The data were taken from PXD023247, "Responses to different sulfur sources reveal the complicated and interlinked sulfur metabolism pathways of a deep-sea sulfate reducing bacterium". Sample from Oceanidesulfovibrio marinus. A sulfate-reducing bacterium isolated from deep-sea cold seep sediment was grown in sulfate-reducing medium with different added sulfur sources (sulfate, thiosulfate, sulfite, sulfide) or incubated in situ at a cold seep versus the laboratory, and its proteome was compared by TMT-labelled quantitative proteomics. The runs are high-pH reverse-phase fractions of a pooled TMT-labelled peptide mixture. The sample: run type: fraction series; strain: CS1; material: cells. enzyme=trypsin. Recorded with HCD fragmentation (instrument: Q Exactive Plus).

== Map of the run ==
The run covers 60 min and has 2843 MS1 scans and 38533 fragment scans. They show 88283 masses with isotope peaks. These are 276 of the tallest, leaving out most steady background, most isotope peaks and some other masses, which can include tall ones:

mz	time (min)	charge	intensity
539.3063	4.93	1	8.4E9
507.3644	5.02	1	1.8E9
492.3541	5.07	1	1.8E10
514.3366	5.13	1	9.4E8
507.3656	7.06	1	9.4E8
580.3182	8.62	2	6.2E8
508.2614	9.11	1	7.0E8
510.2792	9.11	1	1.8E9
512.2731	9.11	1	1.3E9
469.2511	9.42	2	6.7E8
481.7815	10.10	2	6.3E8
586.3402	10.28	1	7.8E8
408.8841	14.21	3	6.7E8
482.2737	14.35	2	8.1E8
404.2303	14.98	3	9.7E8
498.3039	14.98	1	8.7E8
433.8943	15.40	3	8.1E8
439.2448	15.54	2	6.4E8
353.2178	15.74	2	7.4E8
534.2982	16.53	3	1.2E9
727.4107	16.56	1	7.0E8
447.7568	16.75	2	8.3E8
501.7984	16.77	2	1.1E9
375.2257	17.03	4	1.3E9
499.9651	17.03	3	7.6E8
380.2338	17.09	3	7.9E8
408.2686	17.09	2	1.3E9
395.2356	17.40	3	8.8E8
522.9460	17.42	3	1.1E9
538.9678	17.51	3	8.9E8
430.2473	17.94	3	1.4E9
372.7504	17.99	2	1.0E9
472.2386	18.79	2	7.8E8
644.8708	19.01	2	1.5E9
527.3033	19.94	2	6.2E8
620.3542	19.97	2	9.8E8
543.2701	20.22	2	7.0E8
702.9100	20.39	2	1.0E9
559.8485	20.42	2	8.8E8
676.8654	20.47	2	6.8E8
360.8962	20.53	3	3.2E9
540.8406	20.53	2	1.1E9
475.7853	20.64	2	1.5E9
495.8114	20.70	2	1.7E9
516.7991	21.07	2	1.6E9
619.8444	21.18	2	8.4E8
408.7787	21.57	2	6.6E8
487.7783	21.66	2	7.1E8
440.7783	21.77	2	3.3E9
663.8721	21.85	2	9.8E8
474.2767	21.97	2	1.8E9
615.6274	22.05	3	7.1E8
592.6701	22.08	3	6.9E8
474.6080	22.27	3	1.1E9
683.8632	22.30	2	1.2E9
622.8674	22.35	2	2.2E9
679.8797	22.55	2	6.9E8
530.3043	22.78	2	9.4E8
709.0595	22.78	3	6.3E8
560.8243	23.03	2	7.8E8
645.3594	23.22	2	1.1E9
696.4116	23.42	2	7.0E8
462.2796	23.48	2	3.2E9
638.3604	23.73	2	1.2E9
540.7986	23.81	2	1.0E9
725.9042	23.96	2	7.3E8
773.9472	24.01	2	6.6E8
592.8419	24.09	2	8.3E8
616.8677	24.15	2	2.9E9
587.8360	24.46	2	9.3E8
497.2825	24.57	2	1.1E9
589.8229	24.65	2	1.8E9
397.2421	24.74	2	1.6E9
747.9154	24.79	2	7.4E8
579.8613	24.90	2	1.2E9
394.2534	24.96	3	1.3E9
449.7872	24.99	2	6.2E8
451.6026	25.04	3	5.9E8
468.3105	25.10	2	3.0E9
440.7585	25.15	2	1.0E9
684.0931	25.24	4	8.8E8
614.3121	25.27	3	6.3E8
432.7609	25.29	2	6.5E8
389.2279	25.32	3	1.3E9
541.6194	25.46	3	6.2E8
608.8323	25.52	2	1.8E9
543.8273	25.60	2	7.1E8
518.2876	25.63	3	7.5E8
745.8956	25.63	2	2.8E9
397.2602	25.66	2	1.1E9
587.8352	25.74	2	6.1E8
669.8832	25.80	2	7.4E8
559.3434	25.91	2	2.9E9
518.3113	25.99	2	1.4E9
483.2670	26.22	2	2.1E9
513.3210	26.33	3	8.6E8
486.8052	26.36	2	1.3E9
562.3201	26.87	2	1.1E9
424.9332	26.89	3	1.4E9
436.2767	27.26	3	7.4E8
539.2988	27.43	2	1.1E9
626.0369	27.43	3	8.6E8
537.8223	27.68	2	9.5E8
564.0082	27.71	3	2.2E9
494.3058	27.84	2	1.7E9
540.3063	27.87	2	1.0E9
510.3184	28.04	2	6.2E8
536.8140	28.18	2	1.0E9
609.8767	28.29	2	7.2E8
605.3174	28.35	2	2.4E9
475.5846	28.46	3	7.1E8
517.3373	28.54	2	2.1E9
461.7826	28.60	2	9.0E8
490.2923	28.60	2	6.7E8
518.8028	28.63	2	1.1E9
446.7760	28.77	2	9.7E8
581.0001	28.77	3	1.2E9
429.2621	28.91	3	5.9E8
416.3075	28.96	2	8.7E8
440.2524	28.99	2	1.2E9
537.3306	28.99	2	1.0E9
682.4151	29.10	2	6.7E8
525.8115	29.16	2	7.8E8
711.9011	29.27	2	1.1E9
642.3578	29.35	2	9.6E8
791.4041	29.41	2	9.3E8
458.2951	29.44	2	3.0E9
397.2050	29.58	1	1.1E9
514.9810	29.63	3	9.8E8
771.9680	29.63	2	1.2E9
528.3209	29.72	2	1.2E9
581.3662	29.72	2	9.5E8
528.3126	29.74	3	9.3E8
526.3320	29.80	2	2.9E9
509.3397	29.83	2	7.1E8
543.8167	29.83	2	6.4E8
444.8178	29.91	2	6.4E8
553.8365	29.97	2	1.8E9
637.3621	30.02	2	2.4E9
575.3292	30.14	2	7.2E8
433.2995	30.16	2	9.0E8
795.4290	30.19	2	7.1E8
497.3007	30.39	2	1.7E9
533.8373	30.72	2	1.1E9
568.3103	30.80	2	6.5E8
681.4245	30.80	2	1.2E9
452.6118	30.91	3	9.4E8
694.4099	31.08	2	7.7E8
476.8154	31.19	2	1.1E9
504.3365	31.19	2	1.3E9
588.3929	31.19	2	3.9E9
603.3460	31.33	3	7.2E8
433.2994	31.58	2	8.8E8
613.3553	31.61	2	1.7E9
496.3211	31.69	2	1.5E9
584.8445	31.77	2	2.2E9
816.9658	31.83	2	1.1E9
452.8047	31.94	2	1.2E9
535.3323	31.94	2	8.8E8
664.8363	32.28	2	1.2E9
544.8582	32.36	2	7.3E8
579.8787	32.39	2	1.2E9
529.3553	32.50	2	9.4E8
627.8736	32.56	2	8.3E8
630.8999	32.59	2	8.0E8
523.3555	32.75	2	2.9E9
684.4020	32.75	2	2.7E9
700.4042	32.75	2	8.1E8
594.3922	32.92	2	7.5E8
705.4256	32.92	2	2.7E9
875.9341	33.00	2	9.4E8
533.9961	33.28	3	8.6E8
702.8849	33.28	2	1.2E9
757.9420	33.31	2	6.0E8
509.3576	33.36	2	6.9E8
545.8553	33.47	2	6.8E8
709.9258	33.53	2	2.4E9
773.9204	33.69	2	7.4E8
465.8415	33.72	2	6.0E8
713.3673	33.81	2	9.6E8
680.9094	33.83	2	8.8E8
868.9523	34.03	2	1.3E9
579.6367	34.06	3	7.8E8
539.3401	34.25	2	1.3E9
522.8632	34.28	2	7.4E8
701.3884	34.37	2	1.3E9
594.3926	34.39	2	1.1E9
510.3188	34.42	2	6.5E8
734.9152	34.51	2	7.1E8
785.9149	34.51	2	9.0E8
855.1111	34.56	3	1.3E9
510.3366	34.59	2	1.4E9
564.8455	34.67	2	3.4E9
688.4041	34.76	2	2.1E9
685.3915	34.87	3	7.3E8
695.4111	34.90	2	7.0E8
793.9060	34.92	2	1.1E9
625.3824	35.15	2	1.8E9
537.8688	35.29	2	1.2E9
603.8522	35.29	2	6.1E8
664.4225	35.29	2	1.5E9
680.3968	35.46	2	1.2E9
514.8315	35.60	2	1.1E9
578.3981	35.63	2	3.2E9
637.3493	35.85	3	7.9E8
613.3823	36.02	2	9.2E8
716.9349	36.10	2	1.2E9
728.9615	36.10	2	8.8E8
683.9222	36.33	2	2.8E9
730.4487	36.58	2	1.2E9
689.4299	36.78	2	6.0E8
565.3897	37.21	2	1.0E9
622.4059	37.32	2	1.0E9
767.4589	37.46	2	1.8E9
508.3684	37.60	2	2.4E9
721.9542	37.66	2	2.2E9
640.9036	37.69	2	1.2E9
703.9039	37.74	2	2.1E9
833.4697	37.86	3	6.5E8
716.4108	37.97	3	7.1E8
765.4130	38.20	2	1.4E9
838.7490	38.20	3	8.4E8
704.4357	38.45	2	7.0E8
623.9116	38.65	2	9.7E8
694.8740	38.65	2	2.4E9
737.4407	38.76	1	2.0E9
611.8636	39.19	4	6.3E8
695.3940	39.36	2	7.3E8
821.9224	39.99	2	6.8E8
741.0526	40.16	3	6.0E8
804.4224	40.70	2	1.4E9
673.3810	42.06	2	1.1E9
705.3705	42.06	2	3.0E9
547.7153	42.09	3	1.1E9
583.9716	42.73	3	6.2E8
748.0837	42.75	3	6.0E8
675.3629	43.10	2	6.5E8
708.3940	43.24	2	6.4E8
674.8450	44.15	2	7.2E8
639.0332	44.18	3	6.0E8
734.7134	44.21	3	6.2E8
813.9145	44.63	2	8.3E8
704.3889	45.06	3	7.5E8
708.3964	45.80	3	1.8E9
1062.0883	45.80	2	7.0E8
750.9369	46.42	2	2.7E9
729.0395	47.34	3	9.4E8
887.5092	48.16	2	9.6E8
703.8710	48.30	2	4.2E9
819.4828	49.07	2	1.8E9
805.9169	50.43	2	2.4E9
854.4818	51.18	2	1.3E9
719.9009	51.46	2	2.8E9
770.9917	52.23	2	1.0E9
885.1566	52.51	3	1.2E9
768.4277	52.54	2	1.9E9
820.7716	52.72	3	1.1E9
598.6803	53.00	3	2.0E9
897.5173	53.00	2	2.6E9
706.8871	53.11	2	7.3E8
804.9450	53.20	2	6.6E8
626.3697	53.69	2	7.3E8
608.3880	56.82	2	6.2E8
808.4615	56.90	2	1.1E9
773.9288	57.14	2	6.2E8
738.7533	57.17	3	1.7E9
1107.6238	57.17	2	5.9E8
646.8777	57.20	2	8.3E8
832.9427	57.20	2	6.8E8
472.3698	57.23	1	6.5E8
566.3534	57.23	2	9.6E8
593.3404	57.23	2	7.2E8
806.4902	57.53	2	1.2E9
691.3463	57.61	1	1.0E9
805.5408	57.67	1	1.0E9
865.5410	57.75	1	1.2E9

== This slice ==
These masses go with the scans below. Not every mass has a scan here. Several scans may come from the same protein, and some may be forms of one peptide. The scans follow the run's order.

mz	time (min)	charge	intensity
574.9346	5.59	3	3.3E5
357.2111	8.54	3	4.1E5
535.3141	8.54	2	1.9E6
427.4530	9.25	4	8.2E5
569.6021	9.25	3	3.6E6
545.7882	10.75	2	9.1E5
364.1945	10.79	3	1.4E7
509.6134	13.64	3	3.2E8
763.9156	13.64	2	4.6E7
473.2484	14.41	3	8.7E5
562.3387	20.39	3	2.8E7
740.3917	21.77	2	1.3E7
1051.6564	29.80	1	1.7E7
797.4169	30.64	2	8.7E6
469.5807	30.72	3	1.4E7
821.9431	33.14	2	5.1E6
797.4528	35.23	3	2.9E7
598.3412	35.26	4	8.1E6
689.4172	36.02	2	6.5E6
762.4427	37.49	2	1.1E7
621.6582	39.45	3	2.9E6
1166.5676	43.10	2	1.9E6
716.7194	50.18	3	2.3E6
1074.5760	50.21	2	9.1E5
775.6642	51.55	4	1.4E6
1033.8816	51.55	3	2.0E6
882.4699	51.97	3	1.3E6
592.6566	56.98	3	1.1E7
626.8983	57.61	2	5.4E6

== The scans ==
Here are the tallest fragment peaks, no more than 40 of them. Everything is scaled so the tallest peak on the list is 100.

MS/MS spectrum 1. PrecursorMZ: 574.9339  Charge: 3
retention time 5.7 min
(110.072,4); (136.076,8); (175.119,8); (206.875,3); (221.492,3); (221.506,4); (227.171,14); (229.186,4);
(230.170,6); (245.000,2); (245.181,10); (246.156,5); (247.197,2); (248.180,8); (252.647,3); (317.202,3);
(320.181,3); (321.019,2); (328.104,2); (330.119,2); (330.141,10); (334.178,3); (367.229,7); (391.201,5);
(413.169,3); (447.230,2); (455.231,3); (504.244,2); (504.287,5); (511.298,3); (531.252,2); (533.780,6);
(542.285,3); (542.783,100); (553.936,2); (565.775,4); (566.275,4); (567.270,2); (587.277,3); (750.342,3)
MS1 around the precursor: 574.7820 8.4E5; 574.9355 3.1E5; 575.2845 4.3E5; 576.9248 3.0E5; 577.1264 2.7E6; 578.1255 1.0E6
Assignment: (+229.16)-HHYNQYM(+15.99)EEAR (0.99)
Protein: Hydroxylamine oxidoreductase (E8L03_19655, A0ABX6NL64)
Ions assigned: 110.072 imm(H); 136.076 imm(Y); 175.119 y(1); 230.170 tag ion; 246.156 y(2); 252.647 b(2)++; 334.178 b(3)++; 367.229 b(1); 391.201 b(4)++; 455.231 b(5)++; 504.244 y(4); 504.287 b(2); 587.277 y(5)-CH4SO; 750.342 y(6)-CH4SO

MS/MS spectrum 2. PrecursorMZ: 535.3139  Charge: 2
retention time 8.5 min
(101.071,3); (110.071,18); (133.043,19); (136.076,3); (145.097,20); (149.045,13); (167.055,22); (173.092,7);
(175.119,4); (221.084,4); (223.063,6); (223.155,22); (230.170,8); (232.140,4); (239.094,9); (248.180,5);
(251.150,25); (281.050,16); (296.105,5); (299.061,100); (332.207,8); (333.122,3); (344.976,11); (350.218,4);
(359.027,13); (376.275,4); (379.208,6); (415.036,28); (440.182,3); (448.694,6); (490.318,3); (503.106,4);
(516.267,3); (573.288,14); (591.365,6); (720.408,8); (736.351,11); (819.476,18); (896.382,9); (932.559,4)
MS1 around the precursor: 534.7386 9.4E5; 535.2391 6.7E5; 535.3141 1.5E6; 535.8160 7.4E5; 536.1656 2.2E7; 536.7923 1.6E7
Assignment: HLVETNK(+229.16) (0.99)
Protein: Hydroxylamine oxidoreductase (E8L03_19655, A0ABX6NL64)
Ions assigned: 110.071 imm(H); 223.155 a(2); 230.170 tag ion; 251.150 b(2); 332.207 b(3)-H2O; 350.218 b(3); 376.275 y(1); 490.318 y(2); 591.365 y(3); 720.408 y(4); 819.476 y(5); 932.559 y(6)

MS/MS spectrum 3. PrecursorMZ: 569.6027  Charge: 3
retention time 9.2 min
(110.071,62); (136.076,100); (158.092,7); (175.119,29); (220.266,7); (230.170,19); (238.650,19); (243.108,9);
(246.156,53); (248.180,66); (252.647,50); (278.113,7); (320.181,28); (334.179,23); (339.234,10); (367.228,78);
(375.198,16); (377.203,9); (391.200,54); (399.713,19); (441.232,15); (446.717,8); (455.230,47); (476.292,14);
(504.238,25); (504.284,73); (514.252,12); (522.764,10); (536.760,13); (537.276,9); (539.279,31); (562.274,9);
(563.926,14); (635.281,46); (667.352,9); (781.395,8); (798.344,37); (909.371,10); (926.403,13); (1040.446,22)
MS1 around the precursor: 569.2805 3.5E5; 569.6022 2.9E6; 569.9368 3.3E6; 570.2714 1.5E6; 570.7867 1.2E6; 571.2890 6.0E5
Compared with scan 1, this peptide measures about 15.99 Da lighter. Recurring here: that scan's b(2), b(2)++, b(3)++, b(4)++, b(5)++, y(1), y(2) and y(4).
Assignment: (+229.16)-HHYNQYMEEAR (0.99)
Protein: Hydroxylamine oxidoreductase (E8L03_19655, A0ABX6NL64)
Ions assigned: 110.071 imm(H); 136.076 imm(Y); 158.092 y(1)-NH3; 175.119 y(1); 230.170 tag ion; 243.108 int NQ; 246.156 y(2); 252.647 b(2)++; 278.113 int YN; 334.179 b(3)++; 339.234 a(1); 367.228 b(1); 375.198 y(3); 391.200 b(4)++; 446.717 b(5)-NH3++; 455.230 b(5)++; 476.292 a(2); 504.238 y(4); 504.284 b(2); 536.760 b(6)++; 563.926 precursor-NH3+++; 635.281 y(5); 667.352 b(3); 781.395 b(4); 798.344 y(6); 909.371 y(7)-NH3; 926.403 y(7); 1040.446 y(8)

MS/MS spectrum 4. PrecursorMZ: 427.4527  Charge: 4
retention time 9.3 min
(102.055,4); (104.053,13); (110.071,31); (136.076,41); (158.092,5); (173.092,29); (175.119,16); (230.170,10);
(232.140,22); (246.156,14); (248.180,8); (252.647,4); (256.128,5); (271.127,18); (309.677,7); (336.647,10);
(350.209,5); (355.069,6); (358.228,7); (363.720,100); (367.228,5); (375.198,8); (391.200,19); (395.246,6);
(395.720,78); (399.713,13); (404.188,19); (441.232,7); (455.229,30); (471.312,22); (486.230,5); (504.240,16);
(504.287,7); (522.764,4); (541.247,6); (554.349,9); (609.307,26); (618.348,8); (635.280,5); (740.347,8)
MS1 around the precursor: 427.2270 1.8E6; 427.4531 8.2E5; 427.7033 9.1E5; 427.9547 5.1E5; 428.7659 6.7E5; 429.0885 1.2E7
Same neutral mass as scan 3, at another charge and at about the same time. The peaks in common include scan 3's b(2)++, b(4)++, b(5)++, y(1), y(2), y(3), y(4) and y(5).
Assignment: (+229.16)-HHYNQYMEEAR (0.99)
Protein: Hydroxylamine oxidoreductase (E8L03_19655, A0ABX6NL64)
Ions assigned: 102.055 imm(E); 104.053 imm(M); 110.071 imm(H); 136.076 imm(Y); 158.092 y(1)-NH3; 175.119 y(1); 230.170 tag ion; 246.156 y(2); 252.647 b(2)++; 367.228 b(1); 375.198 y(3); 391.200 b(4)++; 455.229 b(5)++; 486.230 y(4)-H2O; 504.240 y(4); 504.287 b(2); 635.280 y(5)
Likely co-fragmented peptide: (+229.16)-YTDMHGDGR [z=3] - 232.140 y(2); 404.188 y(4); 541.247 y(5); 609.307 b(3); 740.347 b(4)

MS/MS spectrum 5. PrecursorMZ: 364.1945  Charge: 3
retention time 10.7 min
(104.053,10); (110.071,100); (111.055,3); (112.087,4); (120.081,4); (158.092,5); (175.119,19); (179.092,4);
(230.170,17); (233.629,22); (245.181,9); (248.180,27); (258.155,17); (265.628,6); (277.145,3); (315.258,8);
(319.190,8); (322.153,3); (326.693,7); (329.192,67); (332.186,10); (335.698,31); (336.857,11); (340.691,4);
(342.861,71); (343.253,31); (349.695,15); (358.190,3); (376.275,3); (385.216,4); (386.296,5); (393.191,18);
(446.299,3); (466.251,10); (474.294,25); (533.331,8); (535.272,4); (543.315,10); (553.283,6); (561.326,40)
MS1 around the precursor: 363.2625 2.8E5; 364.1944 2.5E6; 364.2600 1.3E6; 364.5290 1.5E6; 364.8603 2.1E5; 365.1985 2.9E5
Assignment: (+229.16)-LMSHAM(+15.99)R (0.99)
Protein: Protein RecA (recA, A0ABX6NL52)
Ions assigned: 104.053 imm(M); 110.071 imm(H); 112.087 imm(R-NH3); 158.092 y(1)-NH3; 175.119 y(1); 230.170 tag ion; 233.629 y(4)-CH4SO++; 258.155 y(2)-CH4SO; 265.628 y(4)++; 315.258 a(1); 322.153 y(2); 329.192 y(3)-CH4SO; 340.691 b(4)-H2O++; 342.861 precursor-CH4SO+++; 343.253 b(1); 349.695 b(4)++; 358.190 precursor-H2O+++; 385.216 b(5)++; 393.191 y(3); 446.299 a(2); 466.251 y(4)-CH4SO; 474.294 b(2); 533.331 a(3); 543.315 b(3)-H2O; 553.283 y(5)-CH4SO; 561.326 b(3)

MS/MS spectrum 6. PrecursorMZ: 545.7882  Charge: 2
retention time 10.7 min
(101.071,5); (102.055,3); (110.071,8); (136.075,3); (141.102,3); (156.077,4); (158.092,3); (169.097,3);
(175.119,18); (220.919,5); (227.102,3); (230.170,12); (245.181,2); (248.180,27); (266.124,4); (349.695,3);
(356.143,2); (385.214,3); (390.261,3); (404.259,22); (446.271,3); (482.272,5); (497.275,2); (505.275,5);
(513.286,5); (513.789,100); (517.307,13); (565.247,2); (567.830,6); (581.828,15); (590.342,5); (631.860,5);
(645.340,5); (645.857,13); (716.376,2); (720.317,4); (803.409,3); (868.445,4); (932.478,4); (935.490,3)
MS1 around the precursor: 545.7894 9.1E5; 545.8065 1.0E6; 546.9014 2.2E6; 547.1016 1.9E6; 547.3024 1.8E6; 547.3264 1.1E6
Same neutral mass as scan 5, in a different charge state and at about the same time. Recurring here: scan 5's b(4)++, b(5)++ and y(1).
Assignment: (+229.16)-LMSHAM(+15.99)R (0.85)
Protein: Protein RecA (recA, A0ABX6NL52)
Ions assigned: 110.071 imm(H); 158.092 y(1)-NH3; 175.119 y(1); 230.170 tag ion; 349.695 b(4)++; 385.214 b(5)++; 513.789 precursor-CH4SO++
Likely co-fragmented peptide: (+229.16)-SAQEASLR [z=2] - 446.271 y(4); 645.340 b(4); 716.376 b(5); 803.409 b(6)

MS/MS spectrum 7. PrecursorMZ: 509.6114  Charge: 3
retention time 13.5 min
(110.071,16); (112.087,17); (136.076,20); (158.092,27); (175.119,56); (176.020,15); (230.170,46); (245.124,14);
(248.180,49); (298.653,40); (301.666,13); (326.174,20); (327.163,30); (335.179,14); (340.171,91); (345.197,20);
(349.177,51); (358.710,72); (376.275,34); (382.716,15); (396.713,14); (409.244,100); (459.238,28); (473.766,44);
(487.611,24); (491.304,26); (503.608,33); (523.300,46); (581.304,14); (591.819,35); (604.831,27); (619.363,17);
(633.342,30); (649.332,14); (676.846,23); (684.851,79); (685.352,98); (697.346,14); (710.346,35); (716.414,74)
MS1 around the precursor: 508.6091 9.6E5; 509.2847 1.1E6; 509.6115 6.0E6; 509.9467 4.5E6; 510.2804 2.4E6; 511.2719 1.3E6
Assignment: (+229.16)-DK(+229.16)DEVYGSR (0.99)
Protein: Protein RecA (recA, A0ABX6NL52)
Ions assigned: 112.087 imm(R-NH3); 136.076 imm(Y); 158.092 y(1)-NH3; 175.119 y(1); 230.170 tag ion; 245.124 y(2)-NH3; 345.197 b(1); 409.244 b(3)++; 473.766 b(4)++; 503.608 precursor-H2O+++; 523.300 b(5)++; 581.304 y(5); 591.819 y(8)++; 604.831 b(6)++; 633.342 b(7)++; 710.346 y(6)

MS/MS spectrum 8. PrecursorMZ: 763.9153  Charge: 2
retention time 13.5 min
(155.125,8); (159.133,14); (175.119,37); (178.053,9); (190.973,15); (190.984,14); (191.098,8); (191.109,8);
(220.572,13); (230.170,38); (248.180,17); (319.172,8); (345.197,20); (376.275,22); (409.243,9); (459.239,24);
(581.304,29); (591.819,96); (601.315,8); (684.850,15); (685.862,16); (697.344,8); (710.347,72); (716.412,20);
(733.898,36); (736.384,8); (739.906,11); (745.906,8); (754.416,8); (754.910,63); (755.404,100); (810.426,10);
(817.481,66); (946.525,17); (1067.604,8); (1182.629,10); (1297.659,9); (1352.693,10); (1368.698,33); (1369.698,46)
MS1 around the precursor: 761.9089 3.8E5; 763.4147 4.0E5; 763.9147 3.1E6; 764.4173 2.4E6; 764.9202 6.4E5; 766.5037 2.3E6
The same neutral mass as scan 7, in a different charge state and at about the same time. Recurring here: that scan's b(1), y(1), y(5), y(6) and y(8)++.
Assignment: (+229.16)-DK(+229.16)DEVYGSR (0.99)
Protein: Protein RecA (recA, A0ABX6NL52)
Ions assigned: 175.119 y(1); 230.170 tag ion; 319.172 y(3); 345.197 b(1); 581.304 y(5); 591.819 y(8)++; 710.347 y(6); 754.910 precursor-H2O++; 755.404 precursor-NH3++; 817.481 b(3); 946.525 b(4); 1182.629 y(8)

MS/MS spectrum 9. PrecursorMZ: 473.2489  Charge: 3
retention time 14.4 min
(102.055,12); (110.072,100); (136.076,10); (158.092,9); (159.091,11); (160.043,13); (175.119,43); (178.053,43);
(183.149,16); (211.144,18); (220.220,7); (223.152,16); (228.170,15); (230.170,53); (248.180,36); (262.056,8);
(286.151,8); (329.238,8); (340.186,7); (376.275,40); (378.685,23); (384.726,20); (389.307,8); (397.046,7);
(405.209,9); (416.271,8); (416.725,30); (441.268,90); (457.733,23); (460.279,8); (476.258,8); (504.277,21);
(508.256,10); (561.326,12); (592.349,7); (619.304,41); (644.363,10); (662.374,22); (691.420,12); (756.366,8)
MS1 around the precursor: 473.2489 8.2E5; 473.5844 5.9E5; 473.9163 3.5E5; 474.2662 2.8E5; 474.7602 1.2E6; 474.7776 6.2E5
Assignment: (+229.16)-VMTTHDVTER (0.99)
Protein: Hydroxylamine oxidoreductase (E8L03_19655, A0ABX6NL64)
Ions assigned: 102.055 imm(E); 110.072 imm(H); 158.092 y(1)-NH3; 175.119 y(1); 230.170 tag ion; 286.151 y(2)-H2O; 329.238 b(1); 378.685 y(6)++; 405.209 y(3); 457.733 b(6)++; 460.279 b(2); 504.277 y(4); 561.326 b(3); 619.304 y(5); 644.363 b(4)-H2O; 662.374 b(4); 756.366 y(6)

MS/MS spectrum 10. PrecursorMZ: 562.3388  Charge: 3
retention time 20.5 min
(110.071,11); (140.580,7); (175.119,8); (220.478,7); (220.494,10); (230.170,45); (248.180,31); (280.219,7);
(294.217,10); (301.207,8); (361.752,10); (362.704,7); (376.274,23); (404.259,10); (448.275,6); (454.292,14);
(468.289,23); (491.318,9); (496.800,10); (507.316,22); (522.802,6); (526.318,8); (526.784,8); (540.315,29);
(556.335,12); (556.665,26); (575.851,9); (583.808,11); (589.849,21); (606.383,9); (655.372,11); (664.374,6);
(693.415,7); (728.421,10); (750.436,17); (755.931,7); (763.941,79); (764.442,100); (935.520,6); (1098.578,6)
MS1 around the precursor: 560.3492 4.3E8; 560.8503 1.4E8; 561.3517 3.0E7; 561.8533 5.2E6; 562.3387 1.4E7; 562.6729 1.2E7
Assignment: (+229.16)-K(+229.16)YGQGSVMK(+229.16) (0.99)
Protein: Protein RecA (recA, A0ABX6NL52)
Ions assigned: 230.170 tag ion; 294.217 b(1)++; 376.274 y(1); 404.259 b(3)++; 468.289 b(4)++; 496.800 b(5)++; 507.316 y(2); 540.315 b(6)++; 556.335 precursor-H2O+++; 556.665 precursor-NH3+++; 589.849 b(7)++; 606.383 y(3); 655.372 b(8)++; 693.415 y(4); 750.436 y(5); 935.520 y(7); 1098.578 y(8)

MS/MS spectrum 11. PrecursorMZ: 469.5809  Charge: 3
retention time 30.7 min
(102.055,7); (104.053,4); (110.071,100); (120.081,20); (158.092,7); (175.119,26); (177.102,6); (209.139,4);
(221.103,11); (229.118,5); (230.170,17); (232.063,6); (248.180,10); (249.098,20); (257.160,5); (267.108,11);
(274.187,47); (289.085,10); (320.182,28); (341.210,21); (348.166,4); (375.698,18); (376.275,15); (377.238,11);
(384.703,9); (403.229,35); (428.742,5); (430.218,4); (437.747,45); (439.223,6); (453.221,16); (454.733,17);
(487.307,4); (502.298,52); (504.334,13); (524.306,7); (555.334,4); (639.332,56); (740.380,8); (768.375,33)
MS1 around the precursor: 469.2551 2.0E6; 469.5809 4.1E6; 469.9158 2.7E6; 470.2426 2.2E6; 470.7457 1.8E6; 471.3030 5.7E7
Assignment: (+229.16)-FFDEHVEVR (0.99)
Protein: Hydroxylamine oxidoreductase (E8L03_19655, A0ABX6NL64)
Ions assigned: 102.055 imm(E); 110.071 imm(H); 120.081 imm(F); 158.092 y(1)-NH3; 175.119 y(1); 229.118 int VE; 230.170 tag ion; 249.098 int EH-H2O; 257.160 y(2)-NH3; 267.108 int EH; 274.187 y(2); 320.182 y(5)++; 375.698 y(6)-H2O++; 377.238 b(1); 384.703 y(6)++; 403.229 y(3); 453.221 b(5)++; 502.298 y(4); 524.306 b(2); 639.332 b(3); 740.380 a(4); 768.375 b(4)

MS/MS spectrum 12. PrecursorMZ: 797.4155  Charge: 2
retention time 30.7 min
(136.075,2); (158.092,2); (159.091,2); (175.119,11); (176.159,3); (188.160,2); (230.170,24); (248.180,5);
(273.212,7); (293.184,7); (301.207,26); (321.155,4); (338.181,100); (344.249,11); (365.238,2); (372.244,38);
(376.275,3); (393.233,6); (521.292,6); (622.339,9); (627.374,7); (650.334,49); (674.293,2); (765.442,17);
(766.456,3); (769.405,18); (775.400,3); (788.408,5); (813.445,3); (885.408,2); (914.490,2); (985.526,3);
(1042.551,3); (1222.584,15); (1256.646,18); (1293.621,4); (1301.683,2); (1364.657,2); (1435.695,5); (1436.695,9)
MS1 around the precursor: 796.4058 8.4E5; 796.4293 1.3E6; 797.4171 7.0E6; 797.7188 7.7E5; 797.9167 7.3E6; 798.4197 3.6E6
Assignment: (+229.16)-AAPGTWTAGVDYR (0.99)
Protein: Hydroxylamine oxidoreductase (E8L03_19655, A0ABX6NL64)
Ions assigned: 136.075 imm(Y); 158.092 y(1)-NH3; 159.091 imm(W); 175.119 y(1); 230.170 tag ion; 273.212 a(1); 301.207 b(1); 321.155 y(2)-NH3; 338.181 y(2); 344.249 a(2); 372.244 b(2); 788.408 precursor-H2O++; 813.445 b(6); 914.490 b(7); 985.526 b(8); 1042.551 b(9); 1222.584 y(11); 1256.646 b(11); 1293.621 y(12)

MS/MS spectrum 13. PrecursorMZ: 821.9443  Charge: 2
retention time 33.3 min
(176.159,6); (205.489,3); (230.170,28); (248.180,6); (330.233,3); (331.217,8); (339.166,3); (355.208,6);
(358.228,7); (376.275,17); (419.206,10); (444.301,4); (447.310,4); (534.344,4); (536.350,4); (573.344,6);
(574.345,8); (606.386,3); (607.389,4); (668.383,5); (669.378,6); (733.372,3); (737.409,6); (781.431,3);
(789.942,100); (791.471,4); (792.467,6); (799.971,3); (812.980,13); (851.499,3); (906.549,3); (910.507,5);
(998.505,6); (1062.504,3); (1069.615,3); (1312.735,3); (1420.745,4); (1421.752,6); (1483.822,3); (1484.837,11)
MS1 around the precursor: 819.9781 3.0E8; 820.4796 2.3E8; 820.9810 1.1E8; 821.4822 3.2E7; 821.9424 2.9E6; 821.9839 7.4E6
Assignment: (+229.16)-QM(+15.99)LDELYEK(+229.16) (0.90)
Protein: Hydroxylamine oxidoreductase (E8L03_19655, A0ABX6NL64)
Ions assigned: 230.170 tag ion; 330.233 a(1); 358.228 b(1); 376.275 y(1); 668.383 y(3); 669.378 b(4)-CH4SO; 733.372 b(4); 789.942 precursor-CH4SO++; 910.507 y(5)

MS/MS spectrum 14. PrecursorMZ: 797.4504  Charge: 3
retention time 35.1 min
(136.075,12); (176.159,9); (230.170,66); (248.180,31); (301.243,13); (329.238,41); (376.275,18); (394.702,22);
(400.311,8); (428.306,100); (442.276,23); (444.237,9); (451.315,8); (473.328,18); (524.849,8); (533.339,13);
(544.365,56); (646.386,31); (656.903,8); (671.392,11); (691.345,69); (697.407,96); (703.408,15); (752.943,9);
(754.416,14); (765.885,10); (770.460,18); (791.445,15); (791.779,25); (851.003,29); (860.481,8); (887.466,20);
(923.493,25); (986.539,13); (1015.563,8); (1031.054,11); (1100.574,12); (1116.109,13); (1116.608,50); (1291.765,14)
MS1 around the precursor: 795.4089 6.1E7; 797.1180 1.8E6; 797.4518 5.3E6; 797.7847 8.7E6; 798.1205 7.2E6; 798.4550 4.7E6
Assignment: (+229.16)-VVNEYNETYFK(+229.16)PAK(+229.16) at M+1 (0.98)
Protein: Hydroxylamine oxidoreductase (E8L03_19655, A0ABX6NL64)
Ions assigned: 136.075 imm(Y); 230.170 tag ion; 301.243 a(1); 329.238 b(1); 376.275 y(1); 400.311 a(2); 428.306 b(2); 451.315 y(4)++; 524.849 y(5)++; 544.365 y(3); 656.903 y(7)++; 671.392 b(4); 791.445 precursor-NH3+++; 791.779 precursor-NH3+++ iso1; 923.493 b(11)++; 1031.054 y(13)++

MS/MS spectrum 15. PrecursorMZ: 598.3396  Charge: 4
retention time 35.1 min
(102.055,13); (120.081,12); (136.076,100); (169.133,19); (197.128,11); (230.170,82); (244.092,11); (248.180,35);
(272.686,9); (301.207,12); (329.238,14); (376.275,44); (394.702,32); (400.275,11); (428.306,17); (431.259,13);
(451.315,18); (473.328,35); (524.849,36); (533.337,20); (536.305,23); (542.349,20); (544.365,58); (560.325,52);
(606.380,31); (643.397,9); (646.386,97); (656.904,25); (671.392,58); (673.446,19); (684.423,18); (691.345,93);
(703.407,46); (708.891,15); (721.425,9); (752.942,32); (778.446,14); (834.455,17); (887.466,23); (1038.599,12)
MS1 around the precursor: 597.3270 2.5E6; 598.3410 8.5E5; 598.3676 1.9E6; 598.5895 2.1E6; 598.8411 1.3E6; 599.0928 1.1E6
Assignment: (+229.16)-VVNEYNETYFK(+229.16)PAK(+229.16) at M+1 (0.98)
Protein: Hydroxylamine oxidoreductase (E8L03_19655, A0ABX6NL64)
Ions assigned: 102.055 imm(E); 120.081 imm(F); 136.076 imm(Y); 230.170 tag ion; 272.686 y(3)++; 329.238 b(1); 376.275 y(1); 428.306 b(2); 451.315 y(4)++; 524.849 y(5)++; 542.349 b(3); 544.365 y(3); 606.380 y(6)++; 643.397 a(4); 656.904 y(7)++; 671.392 b(4); 721.425 y(8)++; 778.446 y(9)++; 834.455 b(5)

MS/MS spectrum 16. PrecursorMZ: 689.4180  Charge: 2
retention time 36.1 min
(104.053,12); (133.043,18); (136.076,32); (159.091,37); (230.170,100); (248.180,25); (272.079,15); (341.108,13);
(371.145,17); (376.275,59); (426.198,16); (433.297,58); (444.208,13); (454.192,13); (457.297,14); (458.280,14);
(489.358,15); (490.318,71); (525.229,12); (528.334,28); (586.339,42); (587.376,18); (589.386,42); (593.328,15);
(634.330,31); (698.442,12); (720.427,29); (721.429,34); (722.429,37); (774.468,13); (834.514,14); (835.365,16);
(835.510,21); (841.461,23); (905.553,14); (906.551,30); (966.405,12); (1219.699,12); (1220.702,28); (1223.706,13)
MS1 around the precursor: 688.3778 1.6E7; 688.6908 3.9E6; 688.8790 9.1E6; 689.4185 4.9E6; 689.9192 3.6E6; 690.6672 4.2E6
Assignment: (+229.16)-GGLFGGAGVGK(+229.16) (0.99)
Protein: ATP synthase subunit beta (atpD, A0ABX6NJM0)
Ions assigned: 230.170 tag ion; 376.275 y(1); 433.297 y(2); 457.297 b(3); 589.386 y(4); 774.468 y(7)

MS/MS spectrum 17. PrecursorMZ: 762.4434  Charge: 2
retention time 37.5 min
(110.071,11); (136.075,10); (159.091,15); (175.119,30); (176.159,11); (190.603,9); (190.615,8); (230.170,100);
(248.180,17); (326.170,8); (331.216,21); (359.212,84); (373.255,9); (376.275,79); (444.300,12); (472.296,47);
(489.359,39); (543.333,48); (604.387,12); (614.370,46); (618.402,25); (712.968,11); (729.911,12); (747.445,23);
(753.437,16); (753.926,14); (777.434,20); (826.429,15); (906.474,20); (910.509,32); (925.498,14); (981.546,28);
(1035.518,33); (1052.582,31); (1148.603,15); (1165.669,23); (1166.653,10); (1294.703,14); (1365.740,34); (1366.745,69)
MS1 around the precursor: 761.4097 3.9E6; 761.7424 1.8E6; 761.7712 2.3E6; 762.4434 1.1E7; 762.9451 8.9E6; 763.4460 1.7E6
Assignment: (+229.16)-ELAAYEELK(+229.16) (0.99)
Protein: ATP synthase subunit beta (atpD, A0ABX6NJM0)
Ions assigned: 136.075 imm(Y); 230.170 tag ion; 331.216 a(1); 359.212 b(1); 376.275 y(1); 444.300 a(2); 472.296 b(2); 489.359 y(2); 543.333 b(3); 614.370 b(4); 618.402 y(3); 747.445 y(4); 753.437 precursor-H2O++; 753.926 precursor-NH3++; 777.434 b(5); 906.474 b(6); 910.509 y(5); 981.546 y(6); 1035.518 b(7); 1052.582 y(7); 1148.603 b(8); 1165.669 y(8)

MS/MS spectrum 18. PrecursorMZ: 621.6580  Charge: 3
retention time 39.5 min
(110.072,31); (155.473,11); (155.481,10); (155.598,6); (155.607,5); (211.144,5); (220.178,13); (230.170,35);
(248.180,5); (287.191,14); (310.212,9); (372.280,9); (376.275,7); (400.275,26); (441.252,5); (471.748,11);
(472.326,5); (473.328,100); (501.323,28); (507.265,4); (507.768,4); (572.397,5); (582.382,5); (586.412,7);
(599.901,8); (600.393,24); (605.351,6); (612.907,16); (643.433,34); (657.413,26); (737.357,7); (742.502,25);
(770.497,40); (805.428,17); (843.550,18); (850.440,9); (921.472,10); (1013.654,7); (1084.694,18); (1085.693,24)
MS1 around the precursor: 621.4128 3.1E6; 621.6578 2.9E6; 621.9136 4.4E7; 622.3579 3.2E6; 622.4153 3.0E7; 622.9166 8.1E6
Assignment: (+229.16)-FIDAEHALDVNYAR (0.75)
Protein: Protein RecA (recA, A0ABX6NL52), if the peptide is right
Ions assigned: 110.072 imm(H); 230.170 tag ion; 471.748 b(6)++; 507.265 b(7)++; 507.768 b(7)++ iso1; 605.351 b(3); 737.357 y(6); 805.428 b(5); 850.440 y(7); 921.472 y(8)

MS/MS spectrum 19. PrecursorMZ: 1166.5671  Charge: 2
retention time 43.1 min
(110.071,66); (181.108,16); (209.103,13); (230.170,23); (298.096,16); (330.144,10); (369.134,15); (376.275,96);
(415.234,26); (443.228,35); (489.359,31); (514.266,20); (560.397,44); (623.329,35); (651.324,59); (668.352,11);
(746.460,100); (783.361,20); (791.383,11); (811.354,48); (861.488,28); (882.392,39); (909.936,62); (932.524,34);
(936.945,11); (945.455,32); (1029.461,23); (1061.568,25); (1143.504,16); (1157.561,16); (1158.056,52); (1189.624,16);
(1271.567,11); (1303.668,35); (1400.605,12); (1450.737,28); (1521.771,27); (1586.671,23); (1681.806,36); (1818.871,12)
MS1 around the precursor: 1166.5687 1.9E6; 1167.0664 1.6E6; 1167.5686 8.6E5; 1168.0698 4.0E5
Assignment: unassigned

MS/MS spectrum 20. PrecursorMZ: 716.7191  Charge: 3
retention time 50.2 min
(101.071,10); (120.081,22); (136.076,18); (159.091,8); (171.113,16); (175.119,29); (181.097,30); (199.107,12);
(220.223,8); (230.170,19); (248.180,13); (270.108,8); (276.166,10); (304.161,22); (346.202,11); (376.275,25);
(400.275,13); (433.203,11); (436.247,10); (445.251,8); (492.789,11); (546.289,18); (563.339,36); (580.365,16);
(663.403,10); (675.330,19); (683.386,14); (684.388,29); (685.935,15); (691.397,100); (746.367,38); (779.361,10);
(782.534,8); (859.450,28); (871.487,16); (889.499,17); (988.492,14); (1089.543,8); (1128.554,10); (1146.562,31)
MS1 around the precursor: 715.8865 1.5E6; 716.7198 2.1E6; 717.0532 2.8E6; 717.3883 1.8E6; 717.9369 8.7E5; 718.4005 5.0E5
Assignment: (+229.16)-LGYQPTLGTELAELEER (0.99)
Protein: ATP synthase subunit beta (atpD, A0ABX6NJM0)
Ions assigned: 101.071 imm(Q); 136.076 imm(Y); 171.113 int LG; 175.119 y(1); 181.097 int PT-H2O; 199.107 int PT; 230.170 tag ion; 304.161 y(2); 400.275 b(2); 433.203 y(3); 546.289 y(4); 563.339 b(3); 663.403 a(4); 675.330 y(5); 691.397 b(4); 746.367 y(6); 859.450 y(7); 871.487 b(6)-H2O; 889.499 b(6); 988.492 y(8); 1089.543 y(9); 1128.554 y(10)-H2O; 1146.562 y(10)

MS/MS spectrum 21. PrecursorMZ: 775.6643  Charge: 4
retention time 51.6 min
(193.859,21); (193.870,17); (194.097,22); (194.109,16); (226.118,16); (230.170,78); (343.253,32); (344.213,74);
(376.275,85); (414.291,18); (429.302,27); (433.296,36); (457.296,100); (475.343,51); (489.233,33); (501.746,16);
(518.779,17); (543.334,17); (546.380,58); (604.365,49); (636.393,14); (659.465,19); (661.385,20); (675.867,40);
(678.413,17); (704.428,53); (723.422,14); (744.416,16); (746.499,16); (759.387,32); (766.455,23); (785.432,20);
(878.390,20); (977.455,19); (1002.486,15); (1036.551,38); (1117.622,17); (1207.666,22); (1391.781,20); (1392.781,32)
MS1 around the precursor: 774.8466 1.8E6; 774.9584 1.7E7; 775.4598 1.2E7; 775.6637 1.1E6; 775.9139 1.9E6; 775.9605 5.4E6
Assignment: (+229.16)-ALDQGAC(+57.02)GVEVPQIDTVEEAELAVK(+229.16) (0.90)
Protein: HpcH/HpaI aldolase/citrate lyase domain-containing protein (DQK91_15300, A0A6P1ZD32)
Ions assigned: 230.170 tag ion; 376.275 y(1); 414.291 b(2); 475.343 y(2); 546.380 y(3); 659.465 y(4); 785.432 b(6); 1002.486 b(8); 1117.622 y(8)

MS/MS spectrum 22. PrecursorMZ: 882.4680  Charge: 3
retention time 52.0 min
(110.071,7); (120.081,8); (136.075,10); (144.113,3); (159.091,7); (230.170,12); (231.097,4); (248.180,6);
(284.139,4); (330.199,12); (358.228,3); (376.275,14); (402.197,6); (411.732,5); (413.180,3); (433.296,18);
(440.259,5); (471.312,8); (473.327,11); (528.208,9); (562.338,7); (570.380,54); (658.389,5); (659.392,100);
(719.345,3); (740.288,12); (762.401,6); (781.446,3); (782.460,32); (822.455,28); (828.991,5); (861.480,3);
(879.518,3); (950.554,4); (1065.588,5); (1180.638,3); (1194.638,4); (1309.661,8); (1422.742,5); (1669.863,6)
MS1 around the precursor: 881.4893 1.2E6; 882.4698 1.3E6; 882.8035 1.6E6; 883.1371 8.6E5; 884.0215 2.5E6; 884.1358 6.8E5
Assignment: not identified

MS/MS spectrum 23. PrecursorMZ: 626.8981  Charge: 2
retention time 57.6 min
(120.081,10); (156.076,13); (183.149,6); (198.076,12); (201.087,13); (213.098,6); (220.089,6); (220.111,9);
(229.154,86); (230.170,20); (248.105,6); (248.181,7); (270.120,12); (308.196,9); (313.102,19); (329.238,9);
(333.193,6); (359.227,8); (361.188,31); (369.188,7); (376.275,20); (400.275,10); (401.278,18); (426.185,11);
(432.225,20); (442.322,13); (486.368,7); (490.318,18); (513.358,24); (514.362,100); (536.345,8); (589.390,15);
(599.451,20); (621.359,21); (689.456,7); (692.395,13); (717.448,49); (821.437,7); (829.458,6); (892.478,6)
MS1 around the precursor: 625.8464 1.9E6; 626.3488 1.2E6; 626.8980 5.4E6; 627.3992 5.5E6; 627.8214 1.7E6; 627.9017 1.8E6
Assignment: (+229.16)-VIFQPPLPL (0.98)
Protein: ATP synthase subunit beta (atpD, A0ABX6NJM0)
Ions assigned: 120.081 imm(F); 229.154 y(2); 230.170 tag ion; 308.196 int PPL; 329.238 b(1); 442.322 b(2); 536.345 y(5); 589.390 b(3); 689.456 a(4); 717.448 b(4)

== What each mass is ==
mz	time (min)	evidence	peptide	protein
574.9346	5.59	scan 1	(+229.16)-HHYNQYM(+15.99)EEAR	Hydroxylamine oxidoreductase (A0ABX6NL64)
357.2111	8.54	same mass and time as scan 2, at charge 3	HLVETNK(+229.16)	Hydroxylamine oxidoreductase (A0ABX6NL64)
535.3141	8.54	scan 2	HLVETNK(+229.16)	Hydroxylamine oxidoreductase (A0ABX6NL64)
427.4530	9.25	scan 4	(+229.16)-HHYNQYMEEAR	Hydroxylamine oxidoreductase (A0ABX6NL64)
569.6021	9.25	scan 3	(+229.16)-HHYNQYMEEAR	Hydroxylamine oxidoreductase (A0ABX6NL64)
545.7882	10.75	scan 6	(+229.16)-LMSHAM(+15.99)R	recA
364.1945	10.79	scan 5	(+229.16)-LMSHAM(+15.99)R	recA
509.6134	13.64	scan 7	(+229.16)-DK(+229.16)DEVYGSR	recA
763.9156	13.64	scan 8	(+229.16)-DK(+229.16)DEVYGSR	recA
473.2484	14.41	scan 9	(+229.16)-VMTTHDVTER	Hydroxylamine oxidoreductase (A0ABX6NL64)
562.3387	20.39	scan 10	(+229.16)-K(+229.16)YGQGSVMK(+229.16)	recA
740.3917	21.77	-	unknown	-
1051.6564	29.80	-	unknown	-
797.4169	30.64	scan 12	(+229.16)-AAPGTWTAGVDYR	Hydroxylamine oxidoreductase (A0ABX6NL64)
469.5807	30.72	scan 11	(+229.16)-FFDEHVEVR	Hydroxylamine oxidoreductase (A0ABX6NL64)
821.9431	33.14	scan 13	(+229.16)-QM(+15.99)LDELYEK(+229.16)	Hydroxylamine oxidoreductase (A0ABX6NL64)
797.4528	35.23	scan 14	(+229.16)-VVNEYNETYFK(+229.16)PAK(+229.16) at M+1	Hydroxylamine oxidoreductase (A0ABX6NL64)
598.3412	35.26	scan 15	(+229.16)-VVNEYNETYFK(+229.16)PAK(+229.16) at M+1	Hydroxylamine oxidoreductase (A0ABX6NL64)
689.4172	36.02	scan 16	(+229.16)-GGLFGGAGVGK(+229.16)	atpD
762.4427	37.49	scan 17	(+229.16)-ELAAYEELK(+229.16)	atpD
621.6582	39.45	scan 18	(+229.16)-FIDAEHALDVNYAR (uncertain)	recA, if the peptide is right
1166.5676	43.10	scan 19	unknown	-
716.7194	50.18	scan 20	(+229.16)-LGYQPTLGTELAELEER	atpD
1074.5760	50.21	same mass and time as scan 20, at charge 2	(+229.16)-LGYQPTLGTELAELEER	atpD
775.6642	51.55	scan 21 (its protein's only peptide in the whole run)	(+229.16)-ALDQGAC(+57.02)GVEVPQIDTVEEAELAVK(+229.16)	HpcH/HpaI aldolase/citrate lyase domain-containing protein (A0A6P1ZD32) (rests on one peptide)
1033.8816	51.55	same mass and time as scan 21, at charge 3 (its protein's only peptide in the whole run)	(+229.16)-ALDQGAC(+57.02)GVEVPQIDTVEEAELAVK(+229.16)	HpcH/HpaI aldolase/citrate lyase domain-containing protein (A0A6P1ZD32) (rests on one peptide)
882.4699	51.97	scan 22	unknown	-
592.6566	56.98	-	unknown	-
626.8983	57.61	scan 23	(+229.16)-VIFQPPLPL	atpD

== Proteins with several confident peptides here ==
- Scans 1, 2, 3, 4, 9, 11, 12, 13, 14 and 15: 7 peptides of Hydroxylamine oxidoreductase (E8L03_19655, A0ABX6NL64). These scans cover residues 234-246, 261-270, 325-347, 355-363 and 397-414 of its 440 residues.
- Scans 5, 6, 7, 8 and 10: 3 peptides of Protein RecA (recA, A0ABX6NL52). These scans cover residues 26-34, 176-182 and 240-248 of its 355 residues. Scan 18 may belong here too.
- Scans 16, 17, 20 and 23: 4 peptides of ATP synthase subunit beta (atpD, A0ABX6NJM0). These scans cover residues 127-135, 164-174, 285-301 and 383-391 of its 480 residues.